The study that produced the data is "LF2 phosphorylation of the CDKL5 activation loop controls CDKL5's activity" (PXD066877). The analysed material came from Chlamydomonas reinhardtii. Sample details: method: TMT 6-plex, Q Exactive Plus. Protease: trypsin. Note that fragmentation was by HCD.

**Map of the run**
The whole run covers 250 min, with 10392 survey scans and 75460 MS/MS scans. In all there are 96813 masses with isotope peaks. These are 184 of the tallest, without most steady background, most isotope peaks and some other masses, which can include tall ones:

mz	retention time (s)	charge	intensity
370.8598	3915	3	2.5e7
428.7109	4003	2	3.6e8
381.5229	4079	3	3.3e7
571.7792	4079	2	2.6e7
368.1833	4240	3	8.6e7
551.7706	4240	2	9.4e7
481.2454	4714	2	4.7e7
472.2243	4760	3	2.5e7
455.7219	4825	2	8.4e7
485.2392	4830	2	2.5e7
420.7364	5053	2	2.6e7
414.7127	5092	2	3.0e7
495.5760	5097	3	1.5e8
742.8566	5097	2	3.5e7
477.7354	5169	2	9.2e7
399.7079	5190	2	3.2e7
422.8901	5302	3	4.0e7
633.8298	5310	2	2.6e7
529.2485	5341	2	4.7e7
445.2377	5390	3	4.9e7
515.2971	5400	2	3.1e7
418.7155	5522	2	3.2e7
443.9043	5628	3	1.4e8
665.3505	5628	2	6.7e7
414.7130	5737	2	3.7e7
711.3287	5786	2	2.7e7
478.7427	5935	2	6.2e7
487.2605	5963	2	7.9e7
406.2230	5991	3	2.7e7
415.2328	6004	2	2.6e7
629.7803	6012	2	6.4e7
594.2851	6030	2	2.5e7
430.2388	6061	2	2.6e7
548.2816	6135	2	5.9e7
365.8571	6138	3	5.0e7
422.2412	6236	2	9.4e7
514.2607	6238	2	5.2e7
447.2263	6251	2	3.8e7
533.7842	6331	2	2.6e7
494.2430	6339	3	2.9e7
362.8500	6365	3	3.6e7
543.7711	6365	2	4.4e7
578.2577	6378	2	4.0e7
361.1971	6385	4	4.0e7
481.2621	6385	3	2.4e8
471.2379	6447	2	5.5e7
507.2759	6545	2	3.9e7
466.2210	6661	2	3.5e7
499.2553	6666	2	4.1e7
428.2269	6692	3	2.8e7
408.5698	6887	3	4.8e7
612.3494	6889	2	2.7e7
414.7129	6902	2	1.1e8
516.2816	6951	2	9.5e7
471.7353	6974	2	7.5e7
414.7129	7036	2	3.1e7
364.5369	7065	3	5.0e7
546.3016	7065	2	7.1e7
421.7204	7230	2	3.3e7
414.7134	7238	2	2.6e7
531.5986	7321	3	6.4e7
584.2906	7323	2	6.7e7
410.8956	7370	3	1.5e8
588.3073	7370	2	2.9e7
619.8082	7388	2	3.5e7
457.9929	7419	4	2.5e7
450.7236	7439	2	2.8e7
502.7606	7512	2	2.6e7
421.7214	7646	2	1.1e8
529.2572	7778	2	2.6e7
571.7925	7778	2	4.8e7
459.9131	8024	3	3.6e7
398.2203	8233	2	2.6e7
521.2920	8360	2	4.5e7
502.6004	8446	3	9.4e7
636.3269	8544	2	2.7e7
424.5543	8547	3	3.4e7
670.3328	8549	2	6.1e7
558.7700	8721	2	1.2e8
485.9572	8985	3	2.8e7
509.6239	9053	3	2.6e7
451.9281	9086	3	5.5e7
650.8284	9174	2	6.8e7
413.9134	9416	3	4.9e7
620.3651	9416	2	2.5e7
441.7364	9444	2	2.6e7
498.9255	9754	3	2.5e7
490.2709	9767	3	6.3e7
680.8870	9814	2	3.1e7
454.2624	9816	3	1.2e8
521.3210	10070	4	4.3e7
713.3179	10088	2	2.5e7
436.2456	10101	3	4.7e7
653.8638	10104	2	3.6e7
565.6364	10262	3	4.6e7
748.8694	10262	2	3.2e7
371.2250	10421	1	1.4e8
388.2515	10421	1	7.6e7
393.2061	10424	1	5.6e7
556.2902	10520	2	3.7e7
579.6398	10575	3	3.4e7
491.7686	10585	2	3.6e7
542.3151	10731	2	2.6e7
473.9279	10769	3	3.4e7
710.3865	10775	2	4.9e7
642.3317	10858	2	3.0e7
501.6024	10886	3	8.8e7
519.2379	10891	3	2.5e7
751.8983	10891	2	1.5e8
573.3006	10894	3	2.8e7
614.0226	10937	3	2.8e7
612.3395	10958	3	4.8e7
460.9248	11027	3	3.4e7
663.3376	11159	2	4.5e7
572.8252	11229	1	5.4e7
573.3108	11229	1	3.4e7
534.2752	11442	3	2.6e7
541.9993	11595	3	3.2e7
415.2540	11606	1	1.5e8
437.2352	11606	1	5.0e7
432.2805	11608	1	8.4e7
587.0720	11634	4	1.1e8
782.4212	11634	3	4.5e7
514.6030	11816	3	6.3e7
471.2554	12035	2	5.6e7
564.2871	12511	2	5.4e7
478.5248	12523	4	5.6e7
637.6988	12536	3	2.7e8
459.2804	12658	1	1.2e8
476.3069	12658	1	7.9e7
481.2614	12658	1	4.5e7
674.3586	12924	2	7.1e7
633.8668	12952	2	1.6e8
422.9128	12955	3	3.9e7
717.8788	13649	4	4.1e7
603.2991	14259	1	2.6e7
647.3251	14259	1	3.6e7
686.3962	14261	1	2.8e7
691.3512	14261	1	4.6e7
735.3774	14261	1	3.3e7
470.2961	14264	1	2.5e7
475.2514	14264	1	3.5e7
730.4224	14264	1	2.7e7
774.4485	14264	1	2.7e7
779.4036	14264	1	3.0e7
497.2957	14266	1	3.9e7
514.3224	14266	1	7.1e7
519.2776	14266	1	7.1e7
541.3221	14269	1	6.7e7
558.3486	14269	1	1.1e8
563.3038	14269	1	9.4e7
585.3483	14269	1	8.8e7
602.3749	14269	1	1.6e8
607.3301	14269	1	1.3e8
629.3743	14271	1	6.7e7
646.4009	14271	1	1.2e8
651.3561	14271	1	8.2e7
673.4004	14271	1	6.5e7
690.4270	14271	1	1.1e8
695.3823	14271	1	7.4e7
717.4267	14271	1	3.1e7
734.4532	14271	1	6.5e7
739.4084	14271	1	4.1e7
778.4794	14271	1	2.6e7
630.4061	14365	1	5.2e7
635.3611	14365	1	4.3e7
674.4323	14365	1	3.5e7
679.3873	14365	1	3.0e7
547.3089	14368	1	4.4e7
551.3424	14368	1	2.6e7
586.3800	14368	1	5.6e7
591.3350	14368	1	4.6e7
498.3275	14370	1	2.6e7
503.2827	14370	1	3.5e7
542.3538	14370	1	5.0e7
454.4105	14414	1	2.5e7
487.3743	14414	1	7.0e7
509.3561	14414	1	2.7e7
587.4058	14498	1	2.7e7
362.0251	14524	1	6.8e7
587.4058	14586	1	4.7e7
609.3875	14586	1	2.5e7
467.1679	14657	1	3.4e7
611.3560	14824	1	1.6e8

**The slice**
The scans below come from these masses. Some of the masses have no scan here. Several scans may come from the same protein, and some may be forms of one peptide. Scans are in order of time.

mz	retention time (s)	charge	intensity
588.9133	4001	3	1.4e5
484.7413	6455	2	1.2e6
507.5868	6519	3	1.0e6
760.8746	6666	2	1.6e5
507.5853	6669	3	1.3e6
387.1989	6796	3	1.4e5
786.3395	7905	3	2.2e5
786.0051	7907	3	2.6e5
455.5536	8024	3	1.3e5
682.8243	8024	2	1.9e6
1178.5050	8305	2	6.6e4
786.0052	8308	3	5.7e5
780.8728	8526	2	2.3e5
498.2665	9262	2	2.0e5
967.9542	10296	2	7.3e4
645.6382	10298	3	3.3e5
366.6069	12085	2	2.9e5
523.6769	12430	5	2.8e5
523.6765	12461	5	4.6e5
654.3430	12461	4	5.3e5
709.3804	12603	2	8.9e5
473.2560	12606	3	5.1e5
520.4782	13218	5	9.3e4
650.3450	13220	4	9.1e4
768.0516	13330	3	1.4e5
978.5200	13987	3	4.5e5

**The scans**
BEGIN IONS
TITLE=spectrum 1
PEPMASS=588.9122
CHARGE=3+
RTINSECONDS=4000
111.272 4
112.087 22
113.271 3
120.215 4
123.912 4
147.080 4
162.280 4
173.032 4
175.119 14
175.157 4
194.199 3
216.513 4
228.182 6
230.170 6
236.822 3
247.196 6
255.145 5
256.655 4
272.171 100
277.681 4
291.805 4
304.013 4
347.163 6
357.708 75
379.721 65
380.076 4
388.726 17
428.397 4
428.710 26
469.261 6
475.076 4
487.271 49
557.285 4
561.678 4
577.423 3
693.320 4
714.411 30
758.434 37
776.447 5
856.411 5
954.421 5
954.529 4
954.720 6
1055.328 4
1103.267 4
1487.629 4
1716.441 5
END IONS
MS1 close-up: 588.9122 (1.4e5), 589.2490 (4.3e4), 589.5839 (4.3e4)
Peak annotations: no ion series assigned
Match: no confident match

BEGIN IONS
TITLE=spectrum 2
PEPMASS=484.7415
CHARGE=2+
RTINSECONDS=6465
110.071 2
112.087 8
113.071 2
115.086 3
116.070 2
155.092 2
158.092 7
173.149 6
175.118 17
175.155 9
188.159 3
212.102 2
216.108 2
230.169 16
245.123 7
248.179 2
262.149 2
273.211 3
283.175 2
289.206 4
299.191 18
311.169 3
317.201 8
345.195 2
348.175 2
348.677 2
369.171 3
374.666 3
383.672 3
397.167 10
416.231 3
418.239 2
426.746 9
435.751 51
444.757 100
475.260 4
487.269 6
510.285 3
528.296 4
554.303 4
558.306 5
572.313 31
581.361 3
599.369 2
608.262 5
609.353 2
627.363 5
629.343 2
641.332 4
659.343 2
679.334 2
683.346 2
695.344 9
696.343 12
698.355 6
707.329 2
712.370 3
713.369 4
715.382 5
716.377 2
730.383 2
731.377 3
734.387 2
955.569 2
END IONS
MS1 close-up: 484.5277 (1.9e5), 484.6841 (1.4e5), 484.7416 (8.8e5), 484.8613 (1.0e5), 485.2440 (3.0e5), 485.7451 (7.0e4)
Peak annotations: 175.118 [y1+ +R] | 262.149 [y2+ +S] | 418.239 [y4+ +GV] | 475.260 [y5+ +G] | 572.313 [y6+ +P] | 397.167 [b1+ +[TMT6plex]-S[Phospho]] | 608.262 [b4+ +PGG] | 707.329 [b5+ +V] | 158.092 [y1-NH3+] | 245.123 [y2-NH3+] | 554.303 [y6-H2O+] | 510.285 [b4-H3PO4+] | 609.353 [b5-H3PO4+] | 369.171 [a1+] | 679.334 [a5+] | 435.751 [precursor-H3PO4++] | 212.102 [PGG internal] | 311.169 [PGGV internal] | 112.087 [R-NH3 immonium] | 230.169 [cleaved tag]
Match: [TMT6plex]-S[Phospho]PGGVSR, 0.99

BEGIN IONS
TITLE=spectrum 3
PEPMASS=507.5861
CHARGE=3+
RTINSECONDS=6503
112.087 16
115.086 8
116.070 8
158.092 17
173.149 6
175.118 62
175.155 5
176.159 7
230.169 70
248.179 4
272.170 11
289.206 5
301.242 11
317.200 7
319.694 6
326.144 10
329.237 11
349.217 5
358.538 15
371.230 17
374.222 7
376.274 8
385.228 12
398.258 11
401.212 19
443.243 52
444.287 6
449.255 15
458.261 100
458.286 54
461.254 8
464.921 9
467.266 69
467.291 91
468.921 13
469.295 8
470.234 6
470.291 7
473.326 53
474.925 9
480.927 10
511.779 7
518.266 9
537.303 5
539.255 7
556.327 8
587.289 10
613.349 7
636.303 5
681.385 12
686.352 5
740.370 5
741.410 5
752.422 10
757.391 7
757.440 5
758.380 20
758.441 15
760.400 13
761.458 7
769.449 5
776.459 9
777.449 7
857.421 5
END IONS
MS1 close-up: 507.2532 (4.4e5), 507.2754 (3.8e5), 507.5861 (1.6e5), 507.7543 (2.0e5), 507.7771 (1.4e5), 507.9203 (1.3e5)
Peak annotations: 175.118 [y1+ +R] | 401.212 [y3+ +PE] | 769.449 [b6+] | 385.228 [b6++] | 158.092 [y1-NH3+] | 470.234 [y4-H3PO4+] | 470.291 [b2-NH3+] | 681.385 [b5-NH3+] | 752.422 [b6-NH3+] | 511.779 [b9-H3PO4++] | 474.925 [precursor-H3PO4+++] | 112.087 [R-NH3 immonium] | 230.169 [cleaved tag]
Match: [TMT6plex]-RTPGGAPSS[Phospho]PER, 0.75; or [TMT6plex]-RTPGGAPS[Phospho]SPER, 0.15
These differ only in where the modification sits.

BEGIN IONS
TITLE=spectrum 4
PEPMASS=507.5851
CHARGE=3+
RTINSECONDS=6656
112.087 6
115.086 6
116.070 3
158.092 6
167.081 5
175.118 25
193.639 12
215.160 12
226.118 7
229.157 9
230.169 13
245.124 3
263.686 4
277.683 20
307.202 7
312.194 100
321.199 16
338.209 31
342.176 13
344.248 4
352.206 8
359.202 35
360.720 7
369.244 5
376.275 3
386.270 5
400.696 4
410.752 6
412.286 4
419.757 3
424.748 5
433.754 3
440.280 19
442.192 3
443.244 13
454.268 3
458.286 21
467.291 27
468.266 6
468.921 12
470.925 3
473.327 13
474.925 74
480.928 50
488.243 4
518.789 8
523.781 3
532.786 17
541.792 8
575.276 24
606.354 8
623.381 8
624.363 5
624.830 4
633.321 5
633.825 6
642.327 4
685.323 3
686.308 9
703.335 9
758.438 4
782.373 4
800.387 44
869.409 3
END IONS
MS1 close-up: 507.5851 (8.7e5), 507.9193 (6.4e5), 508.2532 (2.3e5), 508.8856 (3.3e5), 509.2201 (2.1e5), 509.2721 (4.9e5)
Peak annotations: 175.118 [y1+ +R] | 359.202 [y3+ +PS] | 488.243 [y4+ +E] | 575.276 [y5+ +S] | 703.335 [y6+ +Q] | 800.387 [y7+ +P] | 400.696 [y7++] | 386.270 [b1+ +[TMT6plex]-R] | 193.639 [b1++] | 229.157 [b2++ +A] | 277.683 [b3++ +P] | 158.092 [y1-NH3+] | 245.124 [y2-NH3+] | 342.176 [y3-NH3+] | 685.323 [y6-H2O+] | 686.308 [y6-NH3+] | 782.373 [y7-H2O+] | 869.409 [y8-H3PO4+] | 440.280 [b2-NH3+] | 623.381 [b4-H3PO4+] | 312.194 [b4-H3PO4++] | 360.720 [b5-H3PO4++] | 424.748 [b6-H3PO4++] | 468.266 [b7-H3PO4++] | 532.786 [b8-H3PO4++] | 624.830 [b10-H3PO4++] | 474.925 [precursor-H3PO4+++] | 226.118 [PQ internal] | 442.192 [PQSE internal] | 112.087 [R-NH3 immonium] | 230.169 [cleaved tag]
Match: [TMT6plex]-RAPS[Phospho]PQSEPSR, 0.90

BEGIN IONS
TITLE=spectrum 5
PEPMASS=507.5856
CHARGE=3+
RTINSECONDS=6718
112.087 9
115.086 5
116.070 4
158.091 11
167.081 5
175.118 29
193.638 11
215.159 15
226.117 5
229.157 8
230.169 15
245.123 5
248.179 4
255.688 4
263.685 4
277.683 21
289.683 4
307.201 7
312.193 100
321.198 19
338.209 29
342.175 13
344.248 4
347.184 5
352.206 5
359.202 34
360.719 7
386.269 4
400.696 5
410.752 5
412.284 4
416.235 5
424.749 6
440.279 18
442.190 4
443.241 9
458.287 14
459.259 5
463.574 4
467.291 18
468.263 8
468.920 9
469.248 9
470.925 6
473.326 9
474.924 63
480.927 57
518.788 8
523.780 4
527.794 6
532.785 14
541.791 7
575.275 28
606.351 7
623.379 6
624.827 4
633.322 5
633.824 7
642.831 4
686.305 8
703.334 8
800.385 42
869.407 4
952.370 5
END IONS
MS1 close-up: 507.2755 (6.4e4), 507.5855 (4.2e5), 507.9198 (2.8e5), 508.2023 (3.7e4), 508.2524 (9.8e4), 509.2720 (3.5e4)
Same precursor as scan 4. Recurring here: scan 4's b2++, b3++, y1+, y3+, y5+, y6+, y7+ and y7++.
Peak annotations: 175.118 [y1+ +R] | 359.202 [y3+ +PS] | 575.275 [y5+ +SE] | 703.334 [y6+ +Q] | 800.385 [y7+ +P] | 400.696 [y7++] | 386.269 [b1+ +[TMT6plex]-R] | 193.638 [b1++] | 229.157 [b2++ +A] | 277.683 [b3++ +P] | 158.091 [y1-NH3+] | 245.123 [y2-NH3+] | 342.175 [y3-NH3+] | 686.305 [y6-NH3+] | 869.407 [y8-H3PO4+] | 440.279 [b2-NH3+] | 623.379 [b4-H3PO4+] | 312.193 [b4-H3PO4++] | 360.719 [b5-H3PO4++] | 424.749 [b6-H3PO4++] | 468.263 [b7-H3PO4++] | 532.785 [b8-H3PO4++] | 624.827 [b10-H3PO4++] | 474.924 [precursor-H3PO4+++] | 226.117 [PQ internal] | 442.190 [PQSE internal] | 112.087 [R-NH3 immonium] | 230.169 [cleaved tag]
Match: [TMT6plex]-RAPS[Phospho]PQSEPSR, 0.90

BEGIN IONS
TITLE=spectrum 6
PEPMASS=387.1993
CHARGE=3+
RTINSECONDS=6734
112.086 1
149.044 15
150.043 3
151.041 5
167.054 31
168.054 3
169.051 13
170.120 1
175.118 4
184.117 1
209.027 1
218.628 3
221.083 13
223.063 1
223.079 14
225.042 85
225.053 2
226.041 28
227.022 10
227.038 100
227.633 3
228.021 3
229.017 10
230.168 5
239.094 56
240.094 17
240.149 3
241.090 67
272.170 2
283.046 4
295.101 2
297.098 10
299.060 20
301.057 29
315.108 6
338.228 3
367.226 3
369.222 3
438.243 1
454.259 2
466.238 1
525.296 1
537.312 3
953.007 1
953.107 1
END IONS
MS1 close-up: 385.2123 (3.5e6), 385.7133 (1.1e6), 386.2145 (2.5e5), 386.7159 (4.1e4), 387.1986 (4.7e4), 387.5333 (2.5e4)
Peak annotations: 175.118 [y1+ +R] | 272.170 [y2+ +P] | 369.222 [y3+ +P] | 367.226 [b1+ +[TMT6plex]-H] | 184.117 [b1++] | 454.259 [b2+ +S] | 227.633 [b2++] | 525.296 [b3+ +A] | 438.243 [y4-H3PO4+] | 537.312 [y5-H3PO4+] | 218.628 [b2-H2O++] | 112.086 [R-NH3 immonium] | 230.168 [cleaved tag]
Match: [TMT6plex]-HSAVS[Phospho]PPR, 0.90

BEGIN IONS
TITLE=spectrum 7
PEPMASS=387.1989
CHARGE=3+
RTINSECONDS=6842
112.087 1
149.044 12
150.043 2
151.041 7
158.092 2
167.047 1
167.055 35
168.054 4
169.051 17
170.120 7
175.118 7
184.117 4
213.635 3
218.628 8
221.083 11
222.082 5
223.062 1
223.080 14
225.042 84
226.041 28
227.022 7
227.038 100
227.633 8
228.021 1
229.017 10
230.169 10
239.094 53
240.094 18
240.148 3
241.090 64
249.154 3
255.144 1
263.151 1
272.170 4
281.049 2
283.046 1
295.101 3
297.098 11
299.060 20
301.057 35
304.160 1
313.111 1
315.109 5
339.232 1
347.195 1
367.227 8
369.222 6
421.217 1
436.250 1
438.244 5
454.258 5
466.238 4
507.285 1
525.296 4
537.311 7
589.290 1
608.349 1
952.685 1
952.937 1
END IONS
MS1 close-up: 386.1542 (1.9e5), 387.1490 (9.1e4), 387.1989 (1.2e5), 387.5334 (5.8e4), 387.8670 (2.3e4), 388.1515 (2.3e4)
The same precursor as scan 6, but 2 min later. Shared peaks include that scan's b1+, b1++, b2+, b2++, b3+, y1+, y2+ and y3+.
Peak annotations: 175.118 [y1+ +R] | 272.170 [y2+ +P] | 369.222 [y3+ +P] | 367.227 [b1+ +[TMT6plex]-H] | 184.117 [b1++] | 454.258 [b2+ +S] | 227.633 [b2++] | 525.296 [b3+ +A] | 263.151 [b3++] | 158.092 [y1-NH3+] | 255.144 [y2-NH3+] | 438.244 [y4-H3PO4+] | 537.311 [y5-H3PO4+] | 608.349 [y6-H3PO4+] | 436.250 [b2-H2O+] | 218.628 [b2-H2O++] | 507.285 [b3-H2O+] | 347.195 [b5-H3PO4++] | 339.232 [a1+] | 112.087 [R-NH3 immonium] | 230.169 [cleaved tag]
Match: [TMT6plex]-HSAVS[Phospho]PPR, 0.90

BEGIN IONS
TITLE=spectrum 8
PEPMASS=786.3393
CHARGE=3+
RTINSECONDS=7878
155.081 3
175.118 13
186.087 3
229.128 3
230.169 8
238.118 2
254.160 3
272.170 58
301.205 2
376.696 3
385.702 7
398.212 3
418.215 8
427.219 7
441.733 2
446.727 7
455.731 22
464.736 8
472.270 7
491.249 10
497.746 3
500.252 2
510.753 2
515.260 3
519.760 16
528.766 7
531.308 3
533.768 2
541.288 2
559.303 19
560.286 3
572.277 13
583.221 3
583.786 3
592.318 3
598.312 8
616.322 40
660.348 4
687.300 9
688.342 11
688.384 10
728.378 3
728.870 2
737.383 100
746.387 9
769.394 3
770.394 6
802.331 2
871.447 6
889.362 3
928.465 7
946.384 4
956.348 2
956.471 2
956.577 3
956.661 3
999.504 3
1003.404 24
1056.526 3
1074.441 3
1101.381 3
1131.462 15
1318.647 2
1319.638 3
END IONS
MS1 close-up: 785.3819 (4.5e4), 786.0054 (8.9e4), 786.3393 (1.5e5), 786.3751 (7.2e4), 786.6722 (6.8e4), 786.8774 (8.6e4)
Peak annotations: 175.118 [y1+ +R] | 272.170 [y2+ +P] | 583.221 [y5+ +SGS[Phospho]] | 1101.381 [y11+] | 301.205 [b1+ +[TMT6plex]-A] | 472.270 [b4+ +GGG] | 559.303 [b5+ +S] | 616.322 [b6+ +G] | 770.394 [b8+ +PG] | 871.447 [b9+ +T] | 928.465 [b10+ +G] | 999.504 [b11+ +A] | 1056.526 [b12+ +G] | 254.160 [y2-H2O+] | 398.212 [y4-H3PO4+] | 572.277 [y6-H3PO4+] | 687.300 [y7-H3PO4+] | 802.331 [y8-H3PO4+] | 889.362 [y9-H3PO4+] | 946.384 [y10-H3PO4+] | 1003.404 [y11-H3PO4+] | 1074.441 [y12-H3PO4+] | 1131.462 [y13-H3PO4+] | 541.288 [b5-H2O+] | 598.312 [b6-H2O+] | 531.308 [a5+] | 155.081 [GP internal] | 186.087 [GAG internal] | 230.169 [cleaved tag]
Match: [TMT6plex]-AGGGSGPGTGAGAGAGGSDDSSGS[Phospho]PR with an M+1 precursor, 0.95

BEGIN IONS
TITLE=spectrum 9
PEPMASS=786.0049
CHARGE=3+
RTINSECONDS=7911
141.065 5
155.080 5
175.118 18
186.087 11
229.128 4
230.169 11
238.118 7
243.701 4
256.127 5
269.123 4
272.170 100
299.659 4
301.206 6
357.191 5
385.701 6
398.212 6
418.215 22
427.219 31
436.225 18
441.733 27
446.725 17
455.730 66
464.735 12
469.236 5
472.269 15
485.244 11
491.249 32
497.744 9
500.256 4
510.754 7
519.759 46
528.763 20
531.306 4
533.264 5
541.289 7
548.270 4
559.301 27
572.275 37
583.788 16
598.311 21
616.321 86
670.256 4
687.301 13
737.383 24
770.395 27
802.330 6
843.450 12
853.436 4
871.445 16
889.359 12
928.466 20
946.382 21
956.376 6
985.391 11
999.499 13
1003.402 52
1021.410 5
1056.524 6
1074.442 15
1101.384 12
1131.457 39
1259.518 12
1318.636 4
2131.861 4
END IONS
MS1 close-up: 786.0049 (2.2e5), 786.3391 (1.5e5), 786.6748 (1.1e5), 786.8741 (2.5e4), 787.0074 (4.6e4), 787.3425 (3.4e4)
Peak annotations: 175.118 [y1+ +R] | 272.170 [y2+ +P] | 670.256 [y6+] | 1101.384 [y11+] | 301.206 [b1+ +[TMT6plex]-A] | 472.269 [b4+ +GGG] | 559.301 [b5+ +S] | 616.321 [b6+ +G] | 770.395 [b8+ +PG] | 871.445 [b9+ +T] | 928.466 [b10+ +G] | 999.499 [b11+ +A] | 1056.524 [b12+ +G] | 398.212 [y4-H3PO4+] | 485.244 [y5-H3PO4+] | 572.275 [y6-H3PO4+] | 687.301 [y7-H3PO4+] | 802.330 [y8-H3PO4+] | 889.359 [y9-H3PO4+] | 946.382 [y10-H3PO4+] | 1003.402 [y11-H3PO4+] | 1074.442 [y12-H3PO4+] | 1131.457 [y13-H3PO4+] | 1259.518 [y15-H3PO4+] | 541.289 [b5-H2O+] | 598.311 [b6-H2O+] | 853.436 [b9-H2O+] | 531.306 [a5+] | 843.450 [a9+] | 155.080 [GP internal] | 186.087 [GAG internal] | 238.118 [PGT-H2O internal] | 256.127 [PGT internal] | 230.169 [cleaved tag]
Match: [TMT6plex]-AGGGSGPGTGAGAGAGGSDDSSGS[Phospho]PR, 0.95

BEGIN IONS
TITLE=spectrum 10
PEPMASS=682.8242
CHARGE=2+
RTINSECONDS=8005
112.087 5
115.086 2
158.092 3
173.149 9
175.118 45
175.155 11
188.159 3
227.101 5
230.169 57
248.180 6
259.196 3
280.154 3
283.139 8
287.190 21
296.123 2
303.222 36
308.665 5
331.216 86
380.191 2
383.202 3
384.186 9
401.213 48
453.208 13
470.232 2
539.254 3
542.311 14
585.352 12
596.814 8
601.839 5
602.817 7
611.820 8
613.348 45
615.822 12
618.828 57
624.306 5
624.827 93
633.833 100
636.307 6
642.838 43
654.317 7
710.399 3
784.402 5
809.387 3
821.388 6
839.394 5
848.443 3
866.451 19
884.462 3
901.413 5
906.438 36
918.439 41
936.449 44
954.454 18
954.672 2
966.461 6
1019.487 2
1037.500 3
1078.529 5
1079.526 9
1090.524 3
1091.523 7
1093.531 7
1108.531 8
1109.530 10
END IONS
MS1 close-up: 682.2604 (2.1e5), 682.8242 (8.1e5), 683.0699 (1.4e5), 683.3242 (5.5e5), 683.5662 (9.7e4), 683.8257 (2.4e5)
Peak annotations: 175.118 [y1+ +R] | 401.213 [y3+ +PE] | 331.216 [b1+ +[TMT6plex]-T] | 542.311 [b4+ +PGG] | 613.348 [b5+ +A] | 710.399 [b6+ +P] | 158.092 [y1-NH3+] | 383.202 [y3-H2O+] | 384.186 [y3-NH3+] | 470.232 [y4-H3PO4+] | 654.317 [y6-H3PO4+] | 839.394 [y9-H3PO4+] | 936.449 [y10-H3PO4+] | 866.451 [b8-H3PO4+] | 303.222 [a1+] | 585.352 [a5+] | 633.833 [precursor-H3PO4++] | 227.101 [PE internal] | 283.139 [PGGA internal] | 380.191 [PGGAP internal] | 112.087 [R-NH3 immonium] | 230.169 [cleaved tag]
Match: [TMT6plex]-TPGGAPSS[Phospho]PER, 0.95

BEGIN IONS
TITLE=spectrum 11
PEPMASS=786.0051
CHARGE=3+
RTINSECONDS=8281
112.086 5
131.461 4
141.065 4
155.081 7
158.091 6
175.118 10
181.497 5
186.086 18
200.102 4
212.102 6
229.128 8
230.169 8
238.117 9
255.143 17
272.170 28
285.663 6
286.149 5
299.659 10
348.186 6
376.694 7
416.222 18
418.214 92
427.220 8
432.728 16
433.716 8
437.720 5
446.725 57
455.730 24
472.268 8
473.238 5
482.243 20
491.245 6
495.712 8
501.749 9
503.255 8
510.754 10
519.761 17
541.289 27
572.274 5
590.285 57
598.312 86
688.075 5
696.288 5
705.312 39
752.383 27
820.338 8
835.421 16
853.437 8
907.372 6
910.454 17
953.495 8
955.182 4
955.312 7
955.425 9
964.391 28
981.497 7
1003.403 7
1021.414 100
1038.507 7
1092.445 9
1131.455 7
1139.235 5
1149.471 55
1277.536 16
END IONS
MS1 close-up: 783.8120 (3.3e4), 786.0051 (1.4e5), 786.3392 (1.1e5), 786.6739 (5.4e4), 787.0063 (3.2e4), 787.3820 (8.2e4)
Same precursor as scan 9, but 6 min later. A modification may sit on another residue here, which would move the fragments between the two sites. The peaks in common include that scan's b4+, y1+ and y2+.
Peak annotations: 175.118 [y1+ +R] | 272.170 [y2+ +P] | 416.222 [y4+ +GS] | 503.255 [y5+ +S] | 590.285 [y6+ +S] | 705.312 [y7+ +D] | 820.338 [y8+ +D] | 907.372 [y9+ +S] | 964.391 [y10+ +G] | 1021.414 [y11+ +G] | 1092.445 [y12+ +A] | 1149.471 [y13+ +G] | 1277.536 [y15+ +GA] | 472.268 [b4+] | 696.288 [b6+ +S[Phospho]G] | 158.091 [y1-NH3+] | 255.143 [y2-NH3+] | 200.102 [y4-NH3++] | 572.274 [y6-H2O+] | 1003.403 [y11-H2O+] | 1131.455 [y13-H2O+] | 541.289 [b5-H3PO4+] | 598.312 [b6-H3PO4+] | 752.383 [b8-H3PO4+] | 853.437 [b9-H3PO4+] | 910.454 [b10-H3PO4+] | 981.497 [b11-H3PO4+] | 1038.507 [b12-H3PO4+] | 155.081 [GP internal] | 186.086 [GAG internal] | 212.102 [GPG internal] | 112.086 [R-NH3 immonium] | 230.169 [cleaved tag]
Match: [TMT6plex]-AGGGS[Phospho]GPGTGAGAGAGGSDDSSGSPR, 0.99

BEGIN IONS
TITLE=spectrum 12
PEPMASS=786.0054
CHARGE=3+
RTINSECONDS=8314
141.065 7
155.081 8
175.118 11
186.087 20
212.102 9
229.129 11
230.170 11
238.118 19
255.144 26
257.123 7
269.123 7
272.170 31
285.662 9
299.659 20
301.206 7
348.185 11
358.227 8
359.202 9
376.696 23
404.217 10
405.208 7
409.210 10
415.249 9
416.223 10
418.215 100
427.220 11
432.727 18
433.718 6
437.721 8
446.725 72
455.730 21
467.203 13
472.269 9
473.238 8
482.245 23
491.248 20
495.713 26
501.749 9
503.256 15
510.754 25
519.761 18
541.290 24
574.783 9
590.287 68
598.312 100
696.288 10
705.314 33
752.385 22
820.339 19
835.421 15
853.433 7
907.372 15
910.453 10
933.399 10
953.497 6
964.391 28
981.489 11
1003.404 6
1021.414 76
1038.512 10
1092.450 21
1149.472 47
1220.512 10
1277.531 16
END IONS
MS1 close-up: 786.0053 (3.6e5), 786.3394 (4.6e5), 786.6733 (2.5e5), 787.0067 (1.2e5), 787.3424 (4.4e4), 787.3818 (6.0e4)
Same precursor as scan 11. Shared peaks include that scan's y7+, y8+, y9+, y10+, y11+, y12+, y13+ and y15+.
Peak annotations: 175.118 [y1+ +R] | 272.170 [y2+ +P] | 359.202 [y3+ +S] | 416.223 [y4+ +G] | 503.256 [y5+ +S] | 590.287 [y6+ +S] | 705.314 [y7+ +D] | 820.339 [y8+ +D] | 907.372 [y9+ +S] | 964.391 [y10+ +G] | 1021.414 [y11+ +G] | 1092.450 [y12+ +A] | 1149.472 [y13+ +G] | 1220.512 [y14+ +A] | 1277.531 [y15+ +G] | 301.206 [b1+ +[TMT6plex]-A] | 358.227 [b2+ +G] | 415.249 [b3+ +G] | 472.269 [b4+ +G] | 696.288 [b6+ +S[Phospho]G] | 255.144 [y2-NH3+] | 1003.404 [y11-H2O+] | 541.290 [b5-H3PO4+] | 598.312 [b6-H3PO4+] | 752.385 [b8-H3PO4+] | 853.433 [b9-H3PO4+] | 933.399 [b9-H2O+] | 910.453 [b10-H3PO4+] | 981.489 [b11-H3PO4+] | 1038.512 [b12-H3PO4+] | 155.081 [GP internal] | 186.087 [GAG internal] | 212.102 [GPG internal] | 257.123 [GAGA internal] | 230.170 [cleaved tag]
Match: [TMT6plex]-AGGGS[Phospho]GPGTGAGAGAGGSDDSSGSPR, 0.99

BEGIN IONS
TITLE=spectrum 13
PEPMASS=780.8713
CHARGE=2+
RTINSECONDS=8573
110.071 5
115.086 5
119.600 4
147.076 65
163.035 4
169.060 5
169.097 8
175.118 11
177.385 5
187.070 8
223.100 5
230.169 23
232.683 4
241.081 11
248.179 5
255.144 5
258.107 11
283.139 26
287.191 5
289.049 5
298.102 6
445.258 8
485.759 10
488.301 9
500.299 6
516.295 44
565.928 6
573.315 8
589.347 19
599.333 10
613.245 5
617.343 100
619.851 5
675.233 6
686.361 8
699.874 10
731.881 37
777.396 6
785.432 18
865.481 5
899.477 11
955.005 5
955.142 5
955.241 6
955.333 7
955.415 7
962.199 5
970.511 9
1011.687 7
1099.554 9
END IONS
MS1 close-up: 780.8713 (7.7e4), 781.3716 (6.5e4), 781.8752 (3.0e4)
Peak annotations: 147.076 [y1+ +Q] | 287.191 [b1+ +[TMT6plex]-G] | 445.258 [b3+ +AS] | 516.295 [b4+ +A] | 617.343 [b5+ +T] | 785.432 [b7+ +PA] | 899.477 [b8+ +N] | 970.511 [b9+ +A] | 1099.554 [b10+ +E] | 258.107 [y2-H2O+] | 599.333 [b5-H2O+] | 488.301 [a4+] | 589.347 [a5+] | 169.060 [EG-H2O internal] | 169.097 [PA internal] | 187.070 [EG internal] | 283.139 [PAN internal] | 230.169 [cleaved tag]
Match: [TMT6plex]-GASATPANAEEGEQ, 0.99

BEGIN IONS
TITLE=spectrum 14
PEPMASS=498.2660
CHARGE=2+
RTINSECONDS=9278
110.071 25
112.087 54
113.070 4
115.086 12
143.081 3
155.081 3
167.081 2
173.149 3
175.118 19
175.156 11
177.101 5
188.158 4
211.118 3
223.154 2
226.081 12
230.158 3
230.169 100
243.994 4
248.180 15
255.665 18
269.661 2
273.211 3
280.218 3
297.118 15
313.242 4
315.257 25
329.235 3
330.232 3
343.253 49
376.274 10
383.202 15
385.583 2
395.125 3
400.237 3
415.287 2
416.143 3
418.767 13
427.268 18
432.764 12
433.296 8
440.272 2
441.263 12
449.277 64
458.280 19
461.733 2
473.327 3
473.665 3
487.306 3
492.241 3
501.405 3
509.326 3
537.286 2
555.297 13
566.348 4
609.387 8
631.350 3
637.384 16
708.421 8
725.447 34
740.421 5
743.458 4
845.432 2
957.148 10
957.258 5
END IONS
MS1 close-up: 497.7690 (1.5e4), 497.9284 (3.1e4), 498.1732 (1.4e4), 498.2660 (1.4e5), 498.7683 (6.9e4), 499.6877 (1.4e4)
Peak annotations: no ion series assigned
Match: unknown

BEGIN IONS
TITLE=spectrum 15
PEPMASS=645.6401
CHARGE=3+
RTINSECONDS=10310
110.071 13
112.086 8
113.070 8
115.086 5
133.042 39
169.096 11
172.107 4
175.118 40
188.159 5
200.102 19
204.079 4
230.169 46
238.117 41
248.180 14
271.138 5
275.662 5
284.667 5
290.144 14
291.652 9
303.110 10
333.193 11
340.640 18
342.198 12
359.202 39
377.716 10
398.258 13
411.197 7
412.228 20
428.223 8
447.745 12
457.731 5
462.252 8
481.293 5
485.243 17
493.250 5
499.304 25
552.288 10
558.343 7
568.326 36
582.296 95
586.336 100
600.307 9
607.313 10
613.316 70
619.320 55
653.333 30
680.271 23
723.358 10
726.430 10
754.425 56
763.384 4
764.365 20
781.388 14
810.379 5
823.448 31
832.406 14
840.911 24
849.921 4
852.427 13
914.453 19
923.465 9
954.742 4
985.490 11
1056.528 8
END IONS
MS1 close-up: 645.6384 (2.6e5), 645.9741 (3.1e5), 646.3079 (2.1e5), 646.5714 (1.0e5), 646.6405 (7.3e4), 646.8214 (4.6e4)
Peak annotations: 175.118 [y1+ +R] | 359.202 [y3+ +PS] | 680.271 [y6+ +PGS[Phospho]] | 340.640 [y6++] | 398.258 [b2+ +[TMT6plex]-PA] | 499.304 [b3+ +T] | 586.336 [b4+ +S] | 754.425 [b6+ +PA] | 914.453 [b7+ +C[Carbamidomethyl]] | 985.490 [b8+ +A] | 1056.528 [b9+ +A] | 428.223 [y4-H3PO4+] | 485.243 [y5-H3PO4+] | 582.296 [y6-H3PO4+] | 291.652 [y6-H3PO4++] | 653.333 [y7-H3PO4+] | 781.388 [y8-H3PO4+] | 852.427 [y9-H3PO4+] | 923.465 [y10-H3PO4+] | 481.293 [b3-H2O+] | 568.326 [b4-H2O+] | 558.343 [a4+] | 726.430 [a6+] | 169.096 [PA internal] | 172.107 [AQ-CO internal] | 200.102 [AQ internal] | 271.138 [AAQ internal] | 303.110 [AC[Carbamidomethyl]A internal] | 112.086 [R-NH3 immonium] | 133.042 [C(cam) immonium] | 230.169 [cleaved tag]
Match: [TMT6plex]-PATSPAC[Carbamidomethyl]AAQAPGS[Phospho]PSR, 0.98

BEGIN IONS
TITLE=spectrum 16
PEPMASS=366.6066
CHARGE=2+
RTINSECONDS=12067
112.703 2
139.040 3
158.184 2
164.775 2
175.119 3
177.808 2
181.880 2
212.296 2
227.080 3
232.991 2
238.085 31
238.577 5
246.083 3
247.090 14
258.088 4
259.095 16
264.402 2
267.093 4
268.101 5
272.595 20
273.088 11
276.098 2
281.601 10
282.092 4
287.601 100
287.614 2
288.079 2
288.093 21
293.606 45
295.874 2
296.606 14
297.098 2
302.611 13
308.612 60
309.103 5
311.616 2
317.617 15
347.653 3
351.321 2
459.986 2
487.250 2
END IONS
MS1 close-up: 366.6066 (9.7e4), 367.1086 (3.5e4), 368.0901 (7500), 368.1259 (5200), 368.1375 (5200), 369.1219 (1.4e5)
Peak annotations: no ion series assigned
Match: unidentified

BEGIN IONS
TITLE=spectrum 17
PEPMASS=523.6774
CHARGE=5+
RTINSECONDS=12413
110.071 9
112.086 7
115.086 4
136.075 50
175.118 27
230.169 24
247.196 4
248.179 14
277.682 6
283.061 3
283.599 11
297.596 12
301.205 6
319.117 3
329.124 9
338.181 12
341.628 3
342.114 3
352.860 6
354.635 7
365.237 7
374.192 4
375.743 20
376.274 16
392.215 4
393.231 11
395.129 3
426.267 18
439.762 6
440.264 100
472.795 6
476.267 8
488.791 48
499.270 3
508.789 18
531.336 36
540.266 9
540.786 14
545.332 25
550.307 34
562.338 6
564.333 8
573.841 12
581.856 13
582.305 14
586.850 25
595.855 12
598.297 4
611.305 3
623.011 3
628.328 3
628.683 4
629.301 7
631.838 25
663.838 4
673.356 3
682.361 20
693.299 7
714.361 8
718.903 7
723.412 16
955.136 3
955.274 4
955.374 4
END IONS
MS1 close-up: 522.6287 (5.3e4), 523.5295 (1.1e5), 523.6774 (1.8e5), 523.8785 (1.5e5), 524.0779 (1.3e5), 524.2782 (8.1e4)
Peak annotations: 175.118 [y1+ +R] | 540.786 [y9++] | 301.205 [b1+ +[TMT6plex]-A] | 277.682 [b3++ +PR] | 375.743 [b5++ +PV] | 440.264 [b6++ +E] | 488.791 [b7++ +P] | 545.332 [b8++ +L] | 595.855 [b9++ +T] | 723.412 [y7-CH4SO+] | 508.789 [y9-CH4SO++] | 582.305 [y10-H3PO4++] | 663.838 [y11-H3PO4++] | 714.361 [y12-H3PO4++] | 586.850 [b9-H2O++] | 718.903 [b11-H3PO4++] | 110.071 [H immonium] | 112.086 [R-NH3 immonium] | 136.075 [Y immonium] | 230.169 [cleaved tag]
Match: [TMT6plex]-APRPVEPLTYT[Phospho]HRPGPM[Oxidation]ITR, 0.85; or [TMT6plex]-APRPVEPLTYTHRPGPM[Oxidation]IT[Phospho]R, 0.10
These differ only in where the modification sits.

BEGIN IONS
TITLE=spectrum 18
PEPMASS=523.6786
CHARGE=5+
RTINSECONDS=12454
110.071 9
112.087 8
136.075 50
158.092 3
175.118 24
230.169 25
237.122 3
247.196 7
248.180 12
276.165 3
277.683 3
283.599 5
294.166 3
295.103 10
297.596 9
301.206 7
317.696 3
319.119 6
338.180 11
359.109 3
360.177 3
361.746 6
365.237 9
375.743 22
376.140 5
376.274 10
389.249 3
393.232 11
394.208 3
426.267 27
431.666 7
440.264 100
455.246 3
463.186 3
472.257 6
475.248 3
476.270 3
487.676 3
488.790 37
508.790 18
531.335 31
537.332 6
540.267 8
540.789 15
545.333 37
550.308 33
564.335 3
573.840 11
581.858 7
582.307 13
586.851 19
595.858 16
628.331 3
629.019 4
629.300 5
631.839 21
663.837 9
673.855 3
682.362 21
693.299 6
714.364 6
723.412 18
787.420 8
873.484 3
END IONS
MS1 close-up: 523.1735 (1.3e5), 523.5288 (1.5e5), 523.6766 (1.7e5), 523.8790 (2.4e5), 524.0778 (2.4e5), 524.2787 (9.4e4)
Same precursor as scan 17. Recurring here: that scan's b3++, b5++, b6++, b7++, b8++, b9++, y1+ and y9++.
Peak annotations: 175.118 [y1+ +R] | 276.165 [y2+ +T] | 389.249 [y3+ +I] | 394.208 [y7++] | 472.257 [y8++ +R] | 540.789 [y9++ +H] | 301.206 [b1+ +[TMT6plex]-A] | 277.683 [b3++ +PR] | 375.743 [b5++ +PV] | 440.264 [b6++ +E] | 488.790 [b7++ +P] | 545.333 [b8++ +L] | 595.858 [b9++ +T] | 158.092 [y1-NH3+] | 723.412 [y7-CH4SO+] | 508.790 [y9-CH4SO++] | 582.307 [y10-H3PO4++] | 663.837 [y11-H3PO4++] | 714.364 [y12-H3PO4++] | 537.332 [b3-NH3+] | 317.696 [b4-NH3++] | 586.851 [b9-H2O++] | 294.166 [HR internal] | 110.071 [H immonium] | 112.087 [R-NH3 immonium] | 136.075 [Y immonium] | 230.169 [cleaved tag]
Match: [TMT6plex]-APRPVEPLTYT[Phospho]HRPGPM[Oxidation]ITR, 0.95

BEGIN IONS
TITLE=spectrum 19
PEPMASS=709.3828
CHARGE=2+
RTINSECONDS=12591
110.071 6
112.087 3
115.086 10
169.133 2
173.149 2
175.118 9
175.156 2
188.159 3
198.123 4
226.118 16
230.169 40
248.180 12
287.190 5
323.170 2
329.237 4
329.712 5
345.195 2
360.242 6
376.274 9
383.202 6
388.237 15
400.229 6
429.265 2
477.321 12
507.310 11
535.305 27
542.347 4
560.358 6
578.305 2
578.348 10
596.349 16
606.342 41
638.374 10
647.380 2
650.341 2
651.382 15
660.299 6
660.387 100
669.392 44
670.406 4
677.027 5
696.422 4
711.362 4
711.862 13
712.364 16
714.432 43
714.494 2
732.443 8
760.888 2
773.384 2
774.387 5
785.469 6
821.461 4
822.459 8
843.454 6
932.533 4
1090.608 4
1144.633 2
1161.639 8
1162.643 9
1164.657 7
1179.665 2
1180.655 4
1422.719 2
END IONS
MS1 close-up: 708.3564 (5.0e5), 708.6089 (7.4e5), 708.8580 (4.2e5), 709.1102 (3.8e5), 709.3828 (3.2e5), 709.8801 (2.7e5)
Peak annotations: 376.274 [y1+ +K[TMT6plex]] | 477.321 [y2+ +T] | 287.190 [b1+ +[TMT6plex]-G] | 388.237 [b2+ +T] | 535.305 [b3+ +F] | 606.342 [b4+ +A] | 560.358 [y3-H3PO4+] | 714.432 [y5-H3PO4+] | 785.469 [y6-H3PO4+] | 932.533 [y7-H3PO4+] | 843.454 [b7-H3PO4+] | 360.242 [a2+] | 507.310 [a3+] | 578.348 [a4+] | 660.387 [precursor-H3PO4++] | 226.118 [APG internal] | 230.169 [cleaved tag]
Match: [TMT6plex]-GTFAPGT[Phospho]TK[TMT6plex], 0.90

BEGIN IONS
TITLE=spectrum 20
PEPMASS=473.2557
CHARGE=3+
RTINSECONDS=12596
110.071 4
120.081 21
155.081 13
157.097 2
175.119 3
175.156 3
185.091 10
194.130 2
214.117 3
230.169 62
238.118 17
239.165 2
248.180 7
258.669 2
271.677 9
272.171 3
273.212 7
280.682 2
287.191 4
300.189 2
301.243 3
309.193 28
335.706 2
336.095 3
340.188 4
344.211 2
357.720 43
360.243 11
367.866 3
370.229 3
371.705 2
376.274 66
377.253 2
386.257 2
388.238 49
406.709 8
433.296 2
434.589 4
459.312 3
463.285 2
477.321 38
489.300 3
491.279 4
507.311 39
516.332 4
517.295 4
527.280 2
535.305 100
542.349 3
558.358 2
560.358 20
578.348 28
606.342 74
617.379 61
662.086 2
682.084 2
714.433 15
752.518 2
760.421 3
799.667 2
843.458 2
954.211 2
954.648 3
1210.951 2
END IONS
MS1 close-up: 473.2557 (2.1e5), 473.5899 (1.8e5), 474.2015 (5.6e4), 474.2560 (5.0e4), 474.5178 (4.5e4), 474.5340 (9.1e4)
Same neutral mass as scan 19, at another charge and at about the same time. Shared peaks include scan 19's b1+, b2+, b3+, b4+, y1+ and y2+.
Peak annotations: 376.274 [y1+ +K[TMT6plex]] | 477.321 [y2+ +T] | 239.165 [y2++] | 406.709 [y5++ +PGT[Phospho]] | 287.191 [b1+ +[TMT6plex]-G] | 388.238 [b2+ +T] | 535.305 [b3+ +F] | 606.342 [b4+ +A] | 760.421 [b6+ +PG] | 459.312 [y2-H2O+] | 560.358 [y3-H3PO4+] | 280.682 [y3-H3PO4++] | 617.379 [y4-H3PO4+] | 309.193 [y4-H3PO4++] | 714.433 [y5-H3PO4+] | 357.720 [y5-H3PO4++] | 370.229 [b2-H2O+] | 517.295 [b3-H2O+] | 843.458 [b7-H3PO4+] | 360.243 [a2+] | 507.311 [a3+] | 578.348 [a4+] | 155.081 [PG internal] | 336.095 [PGT[Phospho] internal] | 120.081 [F immonium] | 230.169 [cleaved tag]
Match: [TMT6plex]-GTFAPGT[Phospho]TK[TMT6plex], 0.99

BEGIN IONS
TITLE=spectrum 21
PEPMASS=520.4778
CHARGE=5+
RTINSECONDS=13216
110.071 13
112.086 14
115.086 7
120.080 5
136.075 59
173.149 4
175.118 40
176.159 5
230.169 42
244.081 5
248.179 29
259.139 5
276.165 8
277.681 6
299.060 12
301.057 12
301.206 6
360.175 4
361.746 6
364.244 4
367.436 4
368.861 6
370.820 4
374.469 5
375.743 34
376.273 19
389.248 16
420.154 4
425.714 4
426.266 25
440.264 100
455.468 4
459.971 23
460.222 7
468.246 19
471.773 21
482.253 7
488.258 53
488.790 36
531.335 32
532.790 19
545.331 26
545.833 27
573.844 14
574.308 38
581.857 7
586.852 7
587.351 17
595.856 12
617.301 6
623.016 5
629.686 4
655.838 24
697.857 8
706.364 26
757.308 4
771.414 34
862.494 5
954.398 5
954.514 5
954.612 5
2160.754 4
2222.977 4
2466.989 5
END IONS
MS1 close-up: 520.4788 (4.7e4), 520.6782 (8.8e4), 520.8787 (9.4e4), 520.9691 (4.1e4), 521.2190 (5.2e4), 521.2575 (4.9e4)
Compared with scan 17, this peptide measures about 16.00 Da lighter. Recurring here: that scan's b1+, b3++, b5++, b6++, b7++, b8++, b9++ and y1+. Shifted by that mass, divided by the ion's charge: scan 17's y9++ to 532.790.
Peak annotations: 175.118 [y1+ +R] | 276.165 [y2+ +T] | 389.248 [y3+ +I] | 771.414 [y7+] | 532.790 [y9++ +HR] | 301.206 [b1+ +[TMT6plex]-A] | 277.681 [b3++ +PR] | 375.743 [b5++ +PV] | 440.264 [b6++ +E] | 488.790 [b7++ +P] | 545.331 [b8++ +L] | 595.856 [b9++ +T] | 259.139 [y2-NH3+] | 574.308 [y10-H3PO4++] | 655.838 [y11-H3PO4++] | 706.364 [y12-H3PO4++] | 862.494 [b6-NH3+] | 586.852 [b9-H2O++] | 110.071 [H immonium] | 112.086 [R-NH3 immonium] | 136.075 [Y immonium] | 230.169 [cleaved tag] | 545.833 [b8++ M+1]
Match: [TMT6plex]-APRPVEPLTYT[Phospho]HRPGPMITR, 0.98

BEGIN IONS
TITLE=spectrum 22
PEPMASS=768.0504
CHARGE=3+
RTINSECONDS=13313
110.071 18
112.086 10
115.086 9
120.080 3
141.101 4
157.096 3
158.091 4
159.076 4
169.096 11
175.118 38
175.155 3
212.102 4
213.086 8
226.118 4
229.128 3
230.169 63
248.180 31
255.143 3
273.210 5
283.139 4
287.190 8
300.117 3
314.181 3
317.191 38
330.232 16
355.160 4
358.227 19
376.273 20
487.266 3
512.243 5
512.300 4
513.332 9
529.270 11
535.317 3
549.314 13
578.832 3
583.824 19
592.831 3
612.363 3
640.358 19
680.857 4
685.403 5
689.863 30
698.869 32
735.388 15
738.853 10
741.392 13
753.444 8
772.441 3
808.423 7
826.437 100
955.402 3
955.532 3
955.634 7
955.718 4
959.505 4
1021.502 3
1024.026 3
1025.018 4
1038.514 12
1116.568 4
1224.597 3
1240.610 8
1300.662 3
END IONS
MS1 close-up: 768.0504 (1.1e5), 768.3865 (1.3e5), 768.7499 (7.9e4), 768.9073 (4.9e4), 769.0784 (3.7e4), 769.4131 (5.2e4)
Peak annotations: 175.118 [y1+ +R] | 317.191 [y3+ +AA] | 529.270 [y5+ +PD] | 826.437 [y8+ +PLS] | 1038.514 [y10+ +PD] | 287.190 [b1+ +[TMT6plex]-G] | 358.227 [b2+ +A] | 512.300 [b4+ +PG] | 640.358 [b5+ +Q] | 753.444 [b6+ +L] | 549.314 [b9++ +TSR] | 738.853 [b12++ +S[Phospho]PD] | 158.091 [y1-NH3+] | 229.128 [y2-NH3+] | 512.243 [y5-NH3+] | 808.423 [y8-H2O+] | 583.824 [b10-H3PO4++] | 689.863 [b12-H3PO4++] | 330.232 [a2+] | 612.363 [a5+] | 735.388 [precursor-H3PO4+++] | 141.101 [AP-CO internal] | 169.096 [AP internal] | 213.086 [PD internal] | 226.118 [APG internal] | 283.139 [PGQ internal] | 300.117 [SPD internal] | 355.160 [PDAA internal] | 112.086 [R-NH3 immonium] | 230.169 [cleaved tag]
Match: [TMT6plex]-GAPGQLTSRS[Phospho]PDPLSPDAAR, 0.98

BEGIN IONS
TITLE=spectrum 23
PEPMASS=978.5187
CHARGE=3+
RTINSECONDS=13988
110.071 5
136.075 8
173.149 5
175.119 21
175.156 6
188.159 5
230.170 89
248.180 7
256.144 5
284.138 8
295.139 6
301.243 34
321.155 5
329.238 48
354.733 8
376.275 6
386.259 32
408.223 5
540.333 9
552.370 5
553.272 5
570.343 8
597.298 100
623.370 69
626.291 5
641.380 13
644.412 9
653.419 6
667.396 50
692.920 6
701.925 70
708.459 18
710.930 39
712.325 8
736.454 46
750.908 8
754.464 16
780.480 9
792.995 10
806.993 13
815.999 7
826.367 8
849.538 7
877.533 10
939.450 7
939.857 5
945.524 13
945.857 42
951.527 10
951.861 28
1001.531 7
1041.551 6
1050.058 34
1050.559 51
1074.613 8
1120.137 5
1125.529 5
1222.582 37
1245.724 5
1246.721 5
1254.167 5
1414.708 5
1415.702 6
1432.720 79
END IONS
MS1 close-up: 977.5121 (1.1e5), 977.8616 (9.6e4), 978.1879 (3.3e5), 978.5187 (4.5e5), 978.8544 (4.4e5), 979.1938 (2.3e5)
Peak annotations: 175.119 [y1+ +R] | 597.298 [y5+] | 712.325 [y6+ +D] | 826.367 [y7+ +N] | 939.450 [y8+ +L] | 1125.529 [y9+ +W] | 1222.582 [y10+ +P] | 1432.720 [y12+ +PL] | 1001.531 [y15++ +PK[TMT6plex]D] | 1050.058 [y16++ +P] | 329.238 [b1+ +[TMT6plex]-V] | 386.259 [b2+ +G] | 540.333 [b4+ +PG] | 750.908 [b10++] | 321.155 [y2-NH3+] | 1414.708 [y12-H2O+] | 1415.702 [y12-NH3+] | 1041.551 [y16-NH3++] | 623.370 [b5-H3PO4+] | 736.454 [b6-H3PO4+] | 644.412 [b9-H3PO4++] | 701.925 [b10-H3PO4++] | 806.993 [b12-H3PO4++] | 301.243 [a1+] | 945.524 [precursor-H3PO4+++] | 256.144 [PW-CO internal] | 284.138 [PW internal] | 552.370 [PPK[TMT6plex] internal] | 570.343 [PK[TMT6plex]D internal] | 626.291 [PWLND internal] | 667.396 [PPK[TMT6plex]D internal] | 780.480 [PK[TMT6plex]DPL internal] | 877.533 [PPK[TMT6plex]DPL internal] | 136.075 [Y immonium] | 230.170 [cleaved tag] | 945.857 [precursor-H3PO4+++ M+1] | 1050.559 [y16++ M+1]
Match: [TMT6plex]-VGPGT[Phospho]IPPK[TMT6plex]DPLPWLNDGTTYR with an M+1 precursor, 0.99

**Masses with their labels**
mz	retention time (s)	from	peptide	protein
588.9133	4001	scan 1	unknown	-
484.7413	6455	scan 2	[TMT6plex]-S[Phospho]PGGVSR	Uncharacterized protein (A0A2K3DS90)
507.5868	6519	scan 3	[TMT6plex]-RTPGGAPSS[Phospho]PER (site uncertain)	Uncharacterized protein (A0A2K3DS90)
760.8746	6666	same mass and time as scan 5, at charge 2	[TMT6plex]-RAPS[Phospho]PQSEPSR	-
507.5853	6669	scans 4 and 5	[TMT6plex]-RAPS[Phospho]PQSEPSR	-
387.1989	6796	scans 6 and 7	[TMT6plex]-HSAVS[Phospho]PPR	Uncharacterized protein (A0A2K3DS90)
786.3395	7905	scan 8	[TMT6plex]-AGGGSGPGTGAGAGAGGSDDSSGS[Phospho]PR with an M+1 precursor	Uncharacterized protein (A0A2K3DS90)
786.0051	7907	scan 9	[TMT6plex]-AGGGSGPGTGAGAGAGGSDDSSGS[Phospho]PR	Uncharacterized protein (A0A2K3DS90)
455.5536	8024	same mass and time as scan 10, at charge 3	[TMT6plex]-TPGGAPSS[Phospho]PER	Uncharacterized protein (A0A2K3DS90)
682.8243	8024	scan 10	[TMT6plex]-TPGGAPSS[Phospho]PER	Uncharacterized protein (A0A2K3DS90)
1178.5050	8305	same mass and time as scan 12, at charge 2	[TMT6plex]-AGGGS[Phospho]GPGTGAGAGAGGSDDSSGSPR	Uncharacterized protein (A0A2K3DS90)
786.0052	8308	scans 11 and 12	[TMT6plex]-AGGGS[Phospho]GPGTGAGAGAGGSDDSSGSPR	Uncharacterized protein (A0A2K3DS90)
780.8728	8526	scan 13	[TMT6plex]-GASATPANAEEGEQ	Calcium-dependent protein kinase (A0A2K3CND8)
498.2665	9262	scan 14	unknown	-
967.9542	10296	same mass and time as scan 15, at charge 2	[TMT6plex]-PATSPAC[Carbamidomethyl]AAQAPGS[Phospho]PSR	Uncharacterized protein (A0A2K3DS90)
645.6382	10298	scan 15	[TMT6plex]-PATSPAC[Carbamidomethyl]AAQAPGS[Phospho]PSR	Uncharacterized protein (A0A2K3DS90)
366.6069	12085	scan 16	unknown	-
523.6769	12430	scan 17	[TMT6plex]-APRPVEPLTYT[Phospho]HRPGPM[Oxidation]ITR (site uncertain)	Uncharacterized protein (A8IY81)
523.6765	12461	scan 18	[TMT6plex]-APRPVEPLTYT[Phospho]HRPGPM[Oxidation]ITR	Uncharacterized protein (A8IY81)
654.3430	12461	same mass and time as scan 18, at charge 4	[TMT6plex]-APRPVEPLTYT[Phospho]HRPGPM[Oxidation]ITR	Uncharacterized protein (A8IY81)
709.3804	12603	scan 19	[TMT6plex]-GTFAPGT[Phospho]TK[TMT6plex]	Uncharacterized protein (A8IY81)
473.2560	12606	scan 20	[TMT6plex]-GTFAPGT[Phospho]TK[TMT6plex]	Uncharacterized protein (A8IY81)
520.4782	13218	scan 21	[TMT6plex]-APRPVEPLTYT[Phospho]HRPGPMITR	Uncharacterized protein (A8IY81)
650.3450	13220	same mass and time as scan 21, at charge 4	[TMT6plex]-APRPVEPLTYT[Phospho]HRPGPMITR	Uncharacterized protein (A8IY81)
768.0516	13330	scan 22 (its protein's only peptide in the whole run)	[TMT6plex]-GAPGQLTSRS[Phospho]PDPLSPDAAR	Uncharacterized protein (A0A2K3DPA1) (rests on one peptide)
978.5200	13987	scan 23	[TMT6plex]-VGPGT[Phospho]IPPK[TMT6plex]DPLPWLNDGTTYR with an M+1 precursor	Uncharacterized protein (A8IY81)

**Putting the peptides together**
- Scans 2, 3, 6, 7, 8, 9, 10, 11, 12 and 15: 6 peptides of Uncharacterized protein (CHLRE_05g244500v5, A0A2K3DS90). These scans cover residues 238-245, 691-707, 792-817, 1003-1009 and 1744-1755 of its 1785 residues.
- Scans 17, 18, 19, 20, 21 and 23: 3 peptides of Uncharacterized protein (CHLRE_12g545850v5, A8IY81). These scans cover residues 9-17, 116-135 and 191-212 of its 391 residues.